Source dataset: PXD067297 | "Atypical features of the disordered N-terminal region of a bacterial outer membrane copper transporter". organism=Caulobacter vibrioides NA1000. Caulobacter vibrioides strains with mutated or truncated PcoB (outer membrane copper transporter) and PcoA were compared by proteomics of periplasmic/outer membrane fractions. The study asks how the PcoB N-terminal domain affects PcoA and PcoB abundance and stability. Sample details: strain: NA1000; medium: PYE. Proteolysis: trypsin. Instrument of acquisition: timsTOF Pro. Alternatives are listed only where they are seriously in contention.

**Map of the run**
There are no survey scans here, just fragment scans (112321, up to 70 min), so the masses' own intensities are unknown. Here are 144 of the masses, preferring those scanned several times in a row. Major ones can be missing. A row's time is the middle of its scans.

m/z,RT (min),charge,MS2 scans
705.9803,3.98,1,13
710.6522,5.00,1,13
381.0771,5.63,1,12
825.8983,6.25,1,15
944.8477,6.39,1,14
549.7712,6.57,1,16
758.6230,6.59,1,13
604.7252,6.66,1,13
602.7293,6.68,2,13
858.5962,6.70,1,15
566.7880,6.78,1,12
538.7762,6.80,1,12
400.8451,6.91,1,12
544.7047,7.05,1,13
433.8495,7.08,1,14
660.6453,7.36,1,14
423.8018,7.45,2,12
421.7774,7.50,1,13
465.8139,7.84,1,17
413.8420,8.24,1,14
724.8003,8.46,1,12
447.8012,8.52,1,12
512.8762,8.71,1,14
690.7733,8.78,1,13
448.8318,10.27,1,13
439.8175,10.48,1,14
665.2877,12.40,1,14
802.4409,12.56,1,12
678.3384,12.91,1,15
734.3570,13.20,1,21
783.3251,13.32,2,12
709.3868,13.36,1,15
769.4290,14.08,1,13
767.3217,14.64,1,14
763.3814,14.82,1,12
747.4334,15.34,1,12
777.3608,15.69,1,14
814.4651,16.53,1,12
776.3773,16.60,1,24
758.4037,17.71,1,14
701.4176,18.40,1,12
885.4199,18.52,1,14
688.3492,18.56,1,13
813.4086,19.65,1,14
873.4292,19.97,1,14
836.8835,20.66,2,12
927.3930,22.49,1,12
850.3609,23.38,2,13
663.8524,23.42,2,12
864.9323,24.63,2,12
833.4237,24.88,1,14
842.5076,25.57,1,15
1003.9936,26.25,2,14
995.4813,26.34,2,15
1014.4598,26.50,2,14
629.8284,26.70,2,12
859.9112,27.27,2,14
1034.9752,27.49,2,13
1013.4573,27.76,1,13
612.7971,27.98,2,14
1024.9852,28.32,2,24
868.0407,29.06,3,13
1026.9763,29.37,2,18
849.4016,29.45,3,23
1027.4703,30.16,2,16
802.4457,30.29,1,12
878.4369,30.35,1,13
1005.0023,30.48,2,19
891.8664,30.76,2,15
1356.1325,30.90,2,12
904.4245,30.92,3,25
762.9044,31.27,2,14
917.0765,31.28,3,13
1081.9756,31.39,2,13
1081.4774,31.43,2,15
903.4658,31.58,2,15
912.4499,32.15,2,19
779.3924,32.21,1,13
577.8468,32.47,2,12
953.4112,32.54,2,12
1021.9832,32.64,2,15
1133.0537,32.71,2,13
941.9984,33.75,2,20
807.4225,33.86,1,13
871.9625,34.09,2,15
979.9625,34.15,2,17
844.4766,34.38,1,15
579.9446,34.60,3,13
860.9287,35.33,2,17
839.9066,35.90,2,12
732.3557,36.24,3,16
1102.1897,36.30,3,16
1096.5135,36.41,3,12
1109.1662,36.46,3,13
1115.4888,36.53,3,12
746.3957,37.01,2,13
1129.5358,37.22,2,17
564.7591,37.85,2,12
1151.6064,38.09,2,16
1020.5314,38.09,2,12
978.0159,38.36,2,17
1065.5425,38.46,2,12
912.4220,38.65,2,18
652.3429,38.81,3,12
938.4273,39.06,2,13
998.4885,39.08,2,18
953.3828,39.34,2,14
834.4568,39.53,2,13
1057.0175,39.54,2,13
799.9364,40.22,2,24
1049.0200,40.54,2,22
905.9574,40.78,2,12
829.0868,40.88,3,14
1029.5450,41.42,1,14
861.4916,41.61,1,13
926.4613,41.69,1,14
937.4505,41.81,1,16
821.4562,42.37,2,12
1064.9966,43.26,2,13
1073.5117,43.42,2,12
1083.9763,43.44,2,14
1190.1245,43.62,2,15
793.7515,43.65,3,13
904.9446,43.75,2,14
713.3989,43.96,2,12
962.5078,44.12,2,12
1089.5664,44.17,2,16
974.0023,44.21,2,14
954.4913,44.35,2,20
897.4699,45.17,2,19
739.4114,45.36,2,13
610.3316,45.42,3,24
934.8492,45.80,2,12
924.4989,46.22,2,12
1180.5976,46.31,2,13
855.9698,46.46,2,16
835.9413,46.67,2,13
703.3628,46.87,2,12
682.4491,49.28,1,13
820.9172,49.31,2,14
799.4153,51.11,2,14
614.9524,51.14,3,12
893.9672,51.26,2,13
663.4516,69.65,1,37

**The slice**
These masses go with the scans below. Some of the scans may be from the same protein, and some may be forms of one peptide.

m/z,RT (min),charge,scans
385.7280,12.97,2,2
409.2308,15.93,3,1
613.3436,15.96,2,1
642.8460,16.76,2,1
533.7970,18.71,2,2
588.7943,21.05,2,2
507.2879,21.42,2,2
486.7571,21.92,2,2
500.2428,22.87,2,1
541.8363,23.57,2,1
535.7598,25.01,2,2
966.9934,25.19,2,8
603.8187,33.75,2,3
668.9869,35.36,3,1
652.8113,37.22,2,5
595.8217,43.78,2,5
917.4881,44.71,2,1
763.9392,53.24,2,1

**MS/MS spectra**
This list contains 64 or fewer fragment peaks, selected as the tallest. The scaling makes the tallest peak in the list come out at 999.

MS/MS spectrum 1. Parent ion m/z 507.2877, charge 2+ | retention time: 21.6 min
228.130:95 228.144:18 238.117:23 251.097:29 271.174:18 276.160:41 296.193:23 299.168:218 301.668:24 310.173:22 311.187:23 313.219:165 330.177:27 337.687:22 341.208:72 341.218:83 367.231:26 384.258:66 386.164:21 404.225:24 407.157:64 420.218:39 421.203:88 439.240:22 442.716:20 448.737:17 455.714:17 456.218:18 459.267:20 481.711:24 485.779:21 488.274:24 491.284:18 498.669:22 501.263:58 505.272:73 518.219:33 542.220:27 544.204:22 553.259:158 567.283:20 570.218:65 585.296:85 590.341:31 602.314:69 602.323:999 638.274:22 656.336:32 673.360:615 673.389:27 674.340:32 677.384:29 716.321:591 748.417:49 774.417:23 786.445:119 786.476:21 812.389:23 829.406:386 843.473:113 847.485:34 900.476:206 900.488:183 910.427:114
Matched peaks:
404.225	y3 +QTR
505.272	y4 +T
602.323	y5 +P
301.668	y5^2
673.360	y6 +A
786.445	y7 +L
843.473	y8 +G
900.488	y9 +G
228.130	b3 +LGG
341.218	b4 +L
585.296	y5-NH3
656.336	y6-NH3
Interpretation: LGGLAPTQTR
How sure: secure, 99%

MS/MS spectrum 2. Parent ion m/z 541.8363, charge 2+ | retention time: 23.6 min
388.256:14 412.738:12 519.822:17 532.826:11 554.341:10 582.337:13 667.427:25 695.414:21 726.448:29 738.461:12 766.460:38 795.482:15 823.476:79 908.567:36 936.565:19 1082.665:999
Matched peaks:
388.256	y4
726.448	y8
582.337	b6
695.414	b7 +I
766.460	b8 +A
823.476	b9 +G
936.565	b10 +L
554.341	a6
667.427	a7
738.461	a8
795.482	a9
908.567	a10
532.826	precursor-H2O^2
1082.665	precursor
Interpretation: TVRPGAIAGLK
How sure: secure, 99%

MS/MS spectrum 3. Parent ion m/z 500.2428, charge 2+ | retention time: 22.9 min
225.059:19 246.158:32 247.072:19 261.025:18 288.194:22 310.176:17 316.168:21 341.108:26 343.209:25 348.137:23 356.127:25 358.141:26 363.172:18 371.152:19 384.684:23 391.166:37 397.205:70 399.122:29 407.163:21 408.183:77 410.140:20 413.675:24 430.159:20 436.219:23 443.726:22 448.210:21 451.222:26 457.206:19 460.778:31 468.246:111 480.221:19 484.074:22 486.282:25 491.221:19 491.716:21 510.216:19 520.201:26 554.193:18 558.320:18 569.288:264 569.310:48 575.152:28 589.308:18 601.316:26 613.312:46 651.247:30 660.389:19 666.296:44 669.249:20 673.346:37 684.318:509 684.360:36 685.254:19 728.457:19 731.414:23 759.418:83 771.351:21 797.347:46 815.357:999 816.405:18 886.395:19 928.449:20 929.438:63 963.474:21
Matched peaks:
310.176	y2 +YK
397.205	y3 +S
468.246	y4 +A
569.288	y5 +T
684.318	y6 +D
815.357	y7 +M
408.183	y7^2
928.449	y8 +L
316.168	b3 +ALM
451.222	y4-NH3
797.347	y7-H2O
247.072	int(MD)
Interpretation: ALMDTASYK
How sure: secure, 99%

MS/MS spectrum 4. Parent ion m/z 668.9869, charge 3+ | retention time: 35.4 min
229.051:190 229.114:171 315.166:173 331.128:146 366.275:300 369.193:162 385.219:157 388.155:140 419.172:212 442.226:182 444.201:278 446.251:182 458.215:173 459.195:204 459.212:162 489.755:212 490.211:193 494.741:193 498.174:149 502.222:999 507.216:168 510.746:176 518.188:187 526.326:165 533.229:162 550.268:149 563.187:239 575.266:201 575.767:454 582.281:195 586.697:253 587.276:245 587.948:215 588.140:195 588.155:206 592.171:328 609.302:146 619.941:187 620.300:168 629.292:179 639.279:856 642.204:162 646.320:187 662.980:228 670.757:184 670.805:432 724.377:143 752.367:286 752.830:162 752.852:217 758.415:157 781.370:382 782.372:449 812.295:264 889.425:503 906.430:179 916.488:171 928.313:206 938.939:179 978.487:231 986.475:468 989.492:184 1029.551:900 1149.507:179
Matched peaks:
502.222	y4
639.279	y5 +H
752.367	y6 +I
458.215	y7^2 +Y
986.475	y8 +A
1149.507	y9 +Y
575.266	y9^2
752.852	y13^2
781.370	y14^2 +G
229.114	b2 +LD
444.201	b4 +SQ
662.980	precursor-H2O^3
Interpretation: LDSQGGNALYAYIHPDDR
How sure: probable, 90%

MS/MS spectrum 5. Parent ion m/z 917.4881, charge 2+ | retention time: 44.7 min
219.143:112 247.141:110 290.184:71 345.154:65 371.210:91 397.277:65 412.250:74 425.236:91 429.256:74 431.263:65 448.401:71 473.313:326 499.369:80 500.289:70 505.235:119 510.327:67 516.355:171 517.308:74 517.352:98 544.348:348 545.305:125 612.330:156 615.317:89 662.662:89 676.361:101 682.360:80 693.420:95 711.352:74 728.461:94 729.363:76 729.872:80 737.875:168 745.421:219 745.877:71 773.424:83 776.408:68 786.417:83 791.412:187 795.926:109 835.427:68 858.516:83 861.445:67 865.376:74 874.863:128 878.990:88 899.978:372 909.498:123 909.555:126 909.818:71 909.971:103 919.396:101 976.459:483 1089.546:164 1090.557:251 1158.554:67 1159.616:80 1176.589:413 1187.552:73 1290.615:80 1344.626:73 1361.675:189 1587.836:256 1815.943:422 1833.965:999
Matched peaks:
676.361	y6
861.445	y8 +AN
976.459	y9 +D
1089.546	y10 +L
1176.589	y11 +S
1290.615	y12 +N
1361.675	y13 +A
737.875	y14^2 +L
1587.836	y15 +I
247.141	b2 +FV
473.313	b4 +IL
544.348	b5 +A
745.421	b7 +NS
858.516	b8 +L
1158.554	y11-H2O
1344.626	y13-NH3
729.363	y14-NH3^2
835.427	y16-NH3^2
516.355	a5
1833.965	precursor
397.277	int(VILA)
Interpretation: FVILANSLDANTSEAIR
How sure: secure, 99%

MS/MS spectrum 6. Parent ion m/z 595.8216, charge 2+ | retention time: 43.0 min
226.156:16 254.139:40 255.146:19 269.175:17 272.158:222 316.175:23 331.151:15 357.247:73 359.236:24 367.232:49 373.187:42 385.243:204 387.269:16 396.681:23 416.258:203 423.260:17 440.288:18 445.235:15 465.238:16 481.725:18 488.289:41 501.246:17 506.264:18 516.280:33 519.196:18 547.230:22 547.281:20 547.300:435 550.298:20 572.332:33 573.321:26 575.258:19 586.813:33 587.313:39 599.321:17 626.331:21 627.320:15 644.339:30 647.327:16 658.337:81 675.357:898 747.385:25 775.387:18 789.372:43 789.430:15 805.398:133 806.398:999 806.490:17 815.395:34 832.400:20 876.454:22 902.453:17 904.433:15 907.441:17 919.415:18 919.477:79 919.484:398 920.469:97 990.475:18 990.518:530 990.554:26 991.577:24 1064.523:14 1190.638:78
Matched peaks:
359.236	y3 +AIR
416.258	y4 +G
547.300	y5 +M
675.357	y6 +Q
806.398	y7 +M
919.484	y8 +L
990.518	y9 +A
272.158	b3 +SLA
385.243	b4 +L
516.280	b5 +M
644.339	b6 +Q
775.387	b7 +M
832.400	b8 +G
658.337	y6-NH3
789.372	y7-NH3
902.453	y8-NH3
367.232	b4-H2O
626.331	b6-H2O
627.320	b6-NH3
357.247	a4
488.289	a5
747.385	a7
586.813	precursor-H2O^2
587.313	precursor-NH3^2
1190.638	precursor
373.187	int(LMQ)
Interpretation: SLALMQMGAIR
How sure: secure, 99%

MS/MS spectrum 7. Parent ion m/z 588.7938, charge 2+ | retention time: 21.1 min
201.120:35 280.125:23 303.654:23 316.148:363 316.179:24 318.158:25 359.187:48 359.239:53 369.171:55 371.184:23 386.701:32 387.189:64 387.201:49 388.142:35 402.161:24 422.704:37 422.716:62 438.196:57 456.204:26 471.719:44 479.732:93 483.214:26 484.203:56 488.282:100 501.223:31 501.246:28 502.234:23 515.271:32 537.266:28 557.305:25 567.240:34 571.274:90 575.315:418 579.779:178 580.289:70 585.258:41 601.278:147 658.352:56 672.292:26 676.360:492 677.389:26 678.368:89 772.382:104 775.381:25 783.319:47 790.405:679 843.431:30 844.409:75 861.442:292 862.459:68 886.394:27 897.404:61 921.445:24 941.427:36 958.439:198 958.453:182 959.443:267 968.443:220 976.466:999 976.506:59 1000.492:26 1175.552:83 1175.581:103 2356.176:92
Against scan 5, this peptide measures about 657.39 Da lighter. Recurring here: scan 5's y6, y8 and y9.
Matched peaks:
359.239	y3 +AIR
488.282	y4 +E
575.315	y5 +S
676.360	y6 +T
790.405	y7 +N
861.442	y8 +A
976.466	y9 +D
201.120	b2 +SL
316.148	b3 +D
387.189	b4 +A
501.223	b5 +N
557.305	y5-H2O
658.352	y6-H2O
386.701	y7-H2O^2
843.431	y8-H2O
844.409	y8-NH3
422.716	y8-NH3^2
958.453	y9-H2O
959.443	y9-NH3
479.732	y9-H2O^2
369.171	b4-H2O
483.214	b5-H2O
484.203	b5-NH3
585.258	b6-NH3
580.289	precursor-NH3^2
402.161	int(DANT)
Interpretation: SLDANTSEAIR
How sure: secure, 99%

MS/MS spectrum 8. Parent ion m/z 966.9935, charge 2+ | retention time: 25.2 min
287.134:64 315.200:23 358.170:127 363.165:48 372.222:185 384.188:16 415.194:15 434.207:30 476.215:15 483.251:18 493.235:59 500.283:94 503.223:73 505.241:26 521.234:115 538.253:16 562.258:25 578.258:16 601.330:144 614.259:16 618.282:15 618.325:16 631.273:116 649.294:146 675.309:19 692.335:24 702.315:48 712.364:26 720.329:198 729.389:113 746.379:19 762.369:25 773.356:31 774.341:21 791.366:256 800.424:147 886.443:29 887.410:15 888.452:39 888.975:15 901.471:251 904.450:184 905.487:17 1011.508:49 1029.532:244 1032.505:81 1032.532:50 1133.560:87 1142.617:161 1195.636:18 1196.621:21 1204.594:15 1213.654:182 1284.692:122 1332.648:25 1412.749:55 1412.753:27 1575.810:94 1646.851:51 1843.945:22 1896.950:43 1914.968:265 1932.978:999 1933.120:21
Matched peaks:
315.200	y3 +PAK
372.222	y4 +G
500.283	y5 +Q
601.330	y6 +T
729.389	y7 +Q
800.424	y8 +A
901.471	y9 +T
1029.532	y10 +Q
1142.617	y11 +L
1213.654	y12 +A
1284.692	y13 +A
1412.749	y14 +Q
1575.810	y15 +Y
1646.851	y16 +A
287.134	b3 +ASQ
358.170	b4 +A
521.234	b5 +Y
649.294	b6 +Q
720.329	b7 +A
791.366	b8 +A
904.450	b9 +L
1032.505	b10 +Q
1133.560	b11 +T
1204.594	b12 +A
1332.648	b13 +Q
483.251	y5-NH3
712.364	y7-NH3
1011.508	y10-H2O
1195.636	y12-H2O
1196.621	y12-NH3
1843.945	y18-H2O
503.223	b5-H2O
702.315	b7-H2O
773.356	b8-H2O
774.341	b8-NH3
886.443	b9-H2O
692.335	a7
1932.978	precursor
363.165	int(QAY)
384.188	int(TQGP)
415.194	int(QTQG)
Interpretation: ASQAYQAALQTAQTQGPAK
How sure: secure, 99%

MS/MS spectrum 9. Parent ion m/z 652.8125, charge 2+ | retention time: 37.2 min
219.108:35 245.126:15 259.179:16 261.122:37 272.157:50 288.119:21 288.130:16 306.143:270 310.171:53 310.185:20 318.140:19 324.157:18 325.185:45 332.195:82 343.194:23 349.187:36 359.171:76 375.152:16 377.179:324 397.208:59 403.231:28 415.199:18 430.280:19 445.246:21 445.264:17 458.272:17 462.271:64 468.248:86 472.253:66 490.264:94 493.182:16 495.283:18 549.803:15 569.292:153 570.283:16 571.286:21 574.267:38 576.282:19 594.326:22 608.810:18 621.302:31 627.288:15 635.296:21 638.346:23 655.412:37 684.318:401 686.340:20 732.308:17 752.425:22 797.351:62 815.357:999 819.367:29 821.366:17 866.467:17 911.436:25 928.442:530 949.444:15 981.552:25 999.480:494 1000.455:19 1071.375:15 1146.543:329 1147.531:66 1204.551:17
Relative to scan 3, the neutral mass is about 305.14 Da heavier. The peaks in common include scan 3's y2, y3, y4, y5, y6, y7 and y8. Shifted by that mass: that scan's b3 to 621.302 (b6 here).
Matched peaks:
310.171	y2 +YK
397.208	y3 +S
468.248	y4 +A
569.292	y5 +T
684.318	y6 +D
815.357	y7 +M
928.442	y8 +L
999.480	y9 +A
1146.543	y10 +F
306.143	b3 +SAF
377.179	b4 +A
490.264	b5 +L
621.302	b6 +M
797.351	y7-H2O
288.130	b3-H2O
359.171	b4-H2O
472.253	b5-H2O
819.367	b8-H2O
349.187	a4
462.271	a5
288.119	int(DTA)
332.195	int(FAL)
375.152	int(DTAS)
403.231	int(AFAL)
Interpretation: SAFALMDTASYK
How sure: secure, 99%

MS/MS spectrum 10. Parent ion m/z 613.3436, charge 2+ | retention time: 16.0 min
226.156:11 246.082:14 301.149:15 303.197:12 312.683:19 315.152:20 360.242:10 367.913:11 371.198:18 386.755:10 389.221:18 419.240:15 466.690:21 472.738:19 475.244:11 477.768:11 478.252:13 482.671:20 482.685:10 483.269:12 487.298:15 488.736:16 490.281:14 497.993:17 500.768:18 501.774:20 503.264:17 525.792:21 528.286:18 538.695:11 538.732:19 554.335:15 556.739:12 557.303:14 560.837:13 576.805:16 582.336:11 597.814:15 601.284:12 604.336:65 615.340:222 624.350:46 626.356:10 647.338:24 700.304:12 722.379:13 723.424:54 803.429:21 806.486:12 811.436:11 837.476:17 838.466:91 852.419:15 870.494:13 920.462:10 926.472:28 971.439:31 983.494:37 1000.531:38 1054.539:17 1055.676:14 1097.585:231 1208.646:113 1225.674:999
Matched peaks:
487.298	y4
624.350	y5 +H
312.683	y5^2
723.424	y6 +V
837.476	y7 +N
419.240	y7^2
1000.531	y8 +Y
500.768	y8^2
1097.585	y9 +P
226.156	b2 +KP
389.221	b3 +Y
503.264	b4 +N
983.494	y8-NH3
604.336	precursor-H2O^2
1225.674	precursor
Interpretation: KPYNVHQIAR
How sure: secure, 99%

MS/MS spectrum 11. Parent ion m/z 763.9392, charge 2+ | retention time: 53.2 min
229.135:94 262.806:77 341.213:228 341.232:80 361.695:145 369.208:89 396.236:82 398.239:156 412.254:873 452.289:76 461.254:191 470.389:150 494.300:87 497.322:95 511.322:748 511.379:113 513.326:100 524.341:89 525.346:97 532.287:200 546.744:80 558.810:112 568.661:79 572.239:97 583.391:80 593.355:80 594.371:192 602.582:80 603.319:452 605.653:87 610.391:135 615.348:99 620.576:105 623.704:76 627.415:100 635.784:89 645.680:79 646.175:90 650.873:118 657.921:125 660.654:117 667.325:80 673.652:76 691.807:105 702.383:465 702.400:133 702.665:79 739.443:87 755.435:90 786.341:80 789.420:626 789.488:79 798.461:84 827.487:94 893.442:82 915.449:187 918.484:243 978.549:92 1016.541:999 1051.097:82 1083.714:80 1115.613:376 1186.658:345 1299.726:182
Matched peaks:
461.254	y4
532.287	y5 +A
603.319	y6 +A
702.383	y7 +V
789.420	y8 +S
1016.541	y10 +VQ
1115.613	y11 +V
1186.658	y12 +A
1299.726	y13 +L
341.213	b3 +NLL
412.254	b4 +A
511.322	b5 +V
610.391	b6 +V
494.300	b5-NH3
593.355	b6-NH3
978.549	b10-NH3
755.435	precursor-NH3^2
398.239	int(AVVQ)
Interpretation: NLLAVVQSVAAQSAR
How sure: secure, 99%

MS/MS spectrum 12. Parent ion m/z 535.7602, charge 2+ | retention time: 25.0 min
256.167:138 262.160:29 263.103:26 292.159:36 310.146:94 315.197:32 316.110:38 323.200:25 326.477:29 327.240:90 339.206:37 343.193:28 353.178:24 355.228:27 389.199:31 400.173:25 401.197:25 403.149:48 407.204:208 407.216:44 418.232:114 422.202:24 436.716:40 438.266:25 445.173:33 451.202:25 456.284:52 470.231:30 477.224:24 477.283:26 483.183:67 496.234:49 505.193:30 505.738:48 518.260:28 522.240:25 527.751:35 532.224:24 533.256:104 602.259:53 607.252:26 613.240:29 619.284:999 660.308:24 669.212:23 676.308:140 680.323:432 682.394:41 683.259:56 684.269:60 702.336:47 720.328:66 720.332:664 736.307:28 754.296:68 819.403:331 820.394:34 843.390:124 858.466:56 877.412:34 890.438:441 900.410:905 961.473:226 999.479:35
Matched peaks:
418.232	y4
533.256	y5 +D
680.323	y6 +F
843.390	y7 +Y
422.202	y7^2
900.410	y8 +G
999.479	y9 +V
Interpretation: AVGYFDEAAK
How sure: secure, 99%

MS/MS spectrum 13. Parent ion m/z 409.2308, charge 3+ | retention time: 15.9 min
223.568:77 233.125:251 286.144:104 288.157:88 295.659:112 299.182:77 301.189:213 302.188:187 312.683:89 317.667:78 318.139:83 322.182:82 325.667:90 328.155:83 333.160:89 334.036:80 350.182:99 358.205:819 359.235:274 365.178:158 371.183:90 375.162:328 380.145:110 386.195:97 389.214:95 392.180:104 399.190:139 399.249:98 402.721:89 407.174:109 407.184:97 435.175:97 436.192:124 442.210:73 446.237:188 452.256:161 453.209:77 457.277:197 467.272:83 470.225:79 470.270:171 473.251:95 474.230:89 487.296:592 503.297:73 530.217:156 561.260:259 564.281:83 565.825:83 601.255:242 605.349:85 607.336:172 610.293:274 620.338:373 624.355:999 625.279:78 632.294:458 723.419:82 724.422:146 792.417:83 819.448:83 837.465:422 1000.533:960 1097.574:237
Same neutral mass as scan 10, at another charge and at about the same time. The peaks in common include that scan's b3, y4, y5, y5^2, y6, y7, y8 and y9.
Matched peaks:
359.235	y3 +IAR
487.296	y4 +Q
624.355	y5 +H
312.683	y5^2
723.419	y6 +V
837.465	y7 +N
1000.533	y8 +Y
1097.574	y9 +P
389.214	b3 +KPY
470.270	y4-NH3
607.336	y5-NH3
375.162	int(PYN)
474.230	int(PYNV)
Interpretation: KPYNVHQIAR
How sure: secure, 99%

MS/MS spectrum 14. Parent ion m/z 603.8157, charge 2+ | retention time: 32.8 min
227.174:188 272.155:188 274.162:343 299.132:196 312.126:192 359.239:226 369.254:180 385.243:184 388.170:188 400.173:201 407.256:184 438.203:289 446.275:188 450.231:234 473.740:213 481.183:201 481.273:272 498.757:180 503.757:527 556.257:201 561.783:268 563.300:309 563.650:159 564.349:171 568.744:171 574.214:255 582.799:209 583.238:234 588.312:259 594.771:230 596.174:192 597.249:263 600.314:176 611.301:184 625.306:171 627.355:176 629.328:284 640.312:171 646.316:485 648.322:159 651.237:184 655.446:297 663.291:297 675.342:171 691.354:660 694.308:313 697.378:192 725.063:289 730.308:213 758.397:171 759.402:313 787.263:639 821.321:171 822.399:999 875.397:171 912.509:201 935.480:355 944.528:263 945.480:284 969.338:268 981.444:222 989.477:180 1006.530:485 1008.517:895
Relative to scan 6, this peptide measures about 15.99 Da heavier. The peaks in common include scan 6's b4 and y3. Moved by the same mass: that scan's y5 to 563.300, y6 to 691.354, y7 to 822.399, y8 to 935.480.
Matched peaks:
359.239	y3 +AIR
563.300	y5 +M[Oxidation]G
691.354	y6 +Q
822.399	y7 +M
935.480	y8 +L
1006.530	y9 +A
503.757	y9^2
385.243	b4
627.355	y6-CH4SO
758.397	y7-CH4SO
989.477	y9-NH3
Interpretation: SLALMQM[Oxidation]GAIR
How sure: secure, 98%

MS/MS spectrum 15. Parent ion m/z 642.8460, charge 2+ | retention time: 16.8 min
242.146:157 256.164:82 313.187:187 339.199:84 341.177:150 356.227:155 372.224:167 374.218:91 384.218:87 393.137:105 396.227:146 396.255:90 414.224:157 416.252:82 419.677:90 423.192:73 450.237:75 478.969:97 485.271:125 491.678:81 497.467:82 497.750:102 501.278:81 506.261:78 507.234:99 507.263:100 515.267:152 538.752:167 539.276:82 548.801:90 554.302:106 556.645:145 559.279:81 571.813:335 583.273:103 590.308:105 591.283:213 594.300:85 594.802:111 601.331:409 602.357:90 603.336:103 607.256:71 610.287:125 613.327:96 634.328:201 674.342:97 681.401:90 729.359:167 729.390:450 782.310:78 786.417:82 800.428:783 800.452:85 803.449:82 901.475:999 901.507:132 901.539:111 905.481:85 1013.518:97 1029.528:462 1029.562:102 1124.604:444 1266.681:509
Against scan 8, this peptide measures about 648.30 Da lighter. Shared peaks include that scan's y4, y6, y7, y8, y9 and y10. Moved by the same mass: that scan's b10 to 384.218 (b4 here), b11 to 485.271 (b5 here).
Matched peaks:
372.224	y4
601.331	y6 +TQ
729.390	y7 +Q
800.428	y8 +A
901.475	y9 +T
1029.528	y10 +Q
515.267	y10^2
571.813	y11^2 +L
256.164	b3 +AAL
384.218	b4 +Q
485.271	b5 +T
506.261	y10-H2O^2
1124.604	y11-H2O
539.276	b6-NH3
356.227	a4
634.328	precursor-NH3^2
313.187	int(ALQ)
Interpretation: AALQTAQTQGPAK
How sure: secure, 99%

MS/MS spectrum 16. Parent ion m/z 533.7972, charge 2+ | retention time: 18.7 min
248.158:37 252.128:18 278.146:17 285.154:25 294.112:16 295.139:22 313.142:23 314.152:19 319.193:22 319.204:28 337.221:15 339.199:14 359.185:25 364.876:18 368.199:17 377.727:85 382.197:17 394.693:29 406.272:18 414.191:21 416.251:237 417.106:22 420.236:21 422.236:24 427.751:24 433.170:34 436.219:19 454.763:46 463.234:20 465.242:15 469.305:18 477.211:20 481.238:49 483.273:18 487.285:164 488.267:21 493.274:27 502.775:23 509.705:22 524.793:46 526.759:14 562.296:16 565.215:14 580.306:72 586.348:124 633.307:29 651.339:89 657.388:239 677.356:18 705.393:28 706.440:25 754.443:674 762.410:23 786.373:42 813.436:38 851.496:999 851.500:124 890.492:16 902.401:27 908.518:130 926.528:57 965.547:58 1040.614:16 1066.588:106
Matched peaks:
248.158	y2 +TK
319.193	y3 +A
416.251	y4 +P
487.285	y5 +A
586.348	y6 +V
657.388	y7 +A
754.443	y8 +P
377.727	y8^2
851.500	y9 +P
908.518	y10 +G
454.763	y10^2
965.547	y11 +G
483.273	y11^2
481.238	b6
580.306	b7 +V
651.339	b8 +A
295.139	b4-H2O
463.234	b6-H2O
562.296	b7-H2O
524.793	precursor-H2O^2
1066.588	precursor
339.199	int(PAVA)
Interpretation: TGGPPAVAPATK
How sure: secure, 99%

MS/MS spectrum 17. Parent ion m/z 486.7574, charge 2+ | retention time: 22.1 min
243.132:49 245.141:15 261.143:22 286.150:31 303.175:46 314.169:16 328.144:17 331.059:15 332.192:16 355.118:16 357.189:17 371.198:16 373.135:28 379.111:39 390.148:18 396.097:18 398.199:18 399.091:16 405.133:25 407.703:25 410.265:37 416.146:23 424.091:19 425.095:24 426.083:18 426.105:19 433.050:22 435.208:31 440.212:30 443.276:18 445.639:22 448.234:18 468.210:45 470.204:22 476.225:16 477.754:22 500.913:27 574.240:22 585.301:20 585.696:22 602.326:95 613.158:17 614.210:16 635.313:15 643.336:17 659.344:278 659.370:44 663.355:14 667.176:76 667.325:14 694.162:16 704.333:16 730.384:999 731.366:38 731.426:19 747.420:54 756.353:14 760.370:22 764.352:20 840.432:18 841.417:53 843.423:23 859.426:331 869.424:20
Matched peaks:
303.175	y3 +GAR
602.326	y6 +DLA
659.344	y7 +G
730.384	y8 +A
859.426	y9 +Q[Deamidated]
243.132	b2 +LQ[Deamidated]
314.169	b3 +A
371.198	b4 +G
286.150	y3-NH3
357.189	y4-NH3
585.301	y6-NH3
841.417	y9-H2O
468.210	b5-H2O
477.754	precursor-H2O^2
373.135	int(Q[Deamidated]AGD)
Interpretation: LQ[Deamidated]AGDLAGAR
How sure: secure, 99%

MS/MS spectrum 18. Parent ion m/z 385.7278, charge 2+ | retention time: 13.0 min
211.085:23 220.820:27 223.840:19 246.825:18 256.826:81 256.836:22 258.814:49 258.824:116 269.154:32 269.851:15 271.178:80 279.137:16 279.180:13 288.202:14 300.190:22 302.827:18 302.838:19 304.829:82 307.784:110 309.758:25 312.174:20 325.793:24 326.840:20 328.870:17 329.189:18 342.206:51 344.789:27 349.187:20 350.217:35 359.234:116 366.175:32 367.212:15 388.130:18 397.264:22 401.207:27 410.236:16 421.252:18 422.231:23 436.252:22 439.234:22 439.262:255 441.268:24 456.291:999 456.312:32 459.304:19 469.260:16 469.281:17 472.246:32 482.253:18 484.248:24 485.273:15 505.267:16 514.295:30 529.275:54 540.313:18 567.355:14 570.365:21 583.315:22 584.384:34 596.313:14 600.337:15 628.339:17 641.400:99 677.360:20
Matched peaks:
288.202	y2 +LR
359.234	y3 +A
456.291	y4 +P
584.384	y5 +K
641.400	y6 +G
271.178	y2-NH3
342.206	y3-NH3
439.262	y4-NH3
567.355	y5-NH3
Interpretation: EGKPALR
How sure: secure, 99%

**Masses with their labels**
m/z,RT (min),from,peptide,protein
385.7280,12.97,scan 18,EGKPALR,DUF1648 domain-containing protein (A0A0H3C4J6)
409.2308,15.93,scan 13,KPYNVHQIAR,histidine kinase (A0A0H3CCT3)
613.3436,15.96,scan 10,KPYNVHQIAR,histidine kinase (A0A0H3CCT3)
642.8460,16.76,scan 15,AALQTAQTQGPAK,Conserved hypothetical membrane protein (A0A0H3C8N5)
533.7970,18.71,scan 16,TGGPPAVAPATK,histidine kinase (A0A0H3CCT3)
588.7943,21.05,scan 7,SLDANTSEAIR,Conserved hypothetical membrane protein (A0A0H3C8N5)
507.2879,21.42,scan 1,LGGLAPTQTR,histidine kinase (A0A0H3CCT3)
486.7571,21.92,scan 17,LQ[Deamidated]AGDLAGAR,Conserved hypothetical membrane protein (A0A0H3C8N5)
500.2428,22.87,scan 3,ALMDTASYK,Conserved hypothetical membrane protein (A0A0H3C8N5)
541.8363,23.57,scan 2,TVRPGAIAGLK,histidine kinase (A0A0H3CCT3)
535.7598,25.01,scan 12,AVGYFDEAAK,Conserved hypothetical membrane protein (A0A0H3C8N5)
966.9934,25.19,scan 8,ASQAYQAALQTAQTQGPAK,Conserved hypothetical membrane protein (A0A0H3C8N5)
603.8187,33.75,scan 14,SLALMQM[Oxidation]GAIR,Conserved hypothetical membrane protein (A0A0H3C8N5)
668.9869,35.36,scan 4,LDSQGGNALYAYIHPDDR,histidine kinase (A0A0H3CCT3)
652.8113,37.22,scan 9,SAFALMDTASYK,Conserved hypothetical membrane protein (A0A0H3C8N5)
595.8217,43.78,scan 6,SLALMQMGAIR,Conserved hypothetical membrane protein (A0A0H3C8N5)
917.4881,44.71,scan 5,FVILANSLDANTSEAIR,Conserved hypothetical membrane protein (A0A0H3C8N5)
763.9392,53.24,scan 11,NLLAVVQSVAAQSAR,histidine kinase (A0A0H3CCT3)

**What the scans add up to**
- Scans 1, 2, 4, 10, 11, 13 and 16: 6 peptides of histidine kinase (CCNA_03675, A0A0H3CCT3). These scans cover residues 191-208, 289-303, 347-356, 415-426, 491-501 and 594-603 of its 612 residues.
- Scans 3, 5, 6, 7, 8, 9, 12, 14, 15 and 17: 9 peptides of Conserved hypothetical membrane protein (CCNA_01724, A0A0H3C8N5). These scans cover residues 56-74, 92-102, 111-120, 135-146, 175-184 and 187-203 of its 250 residues.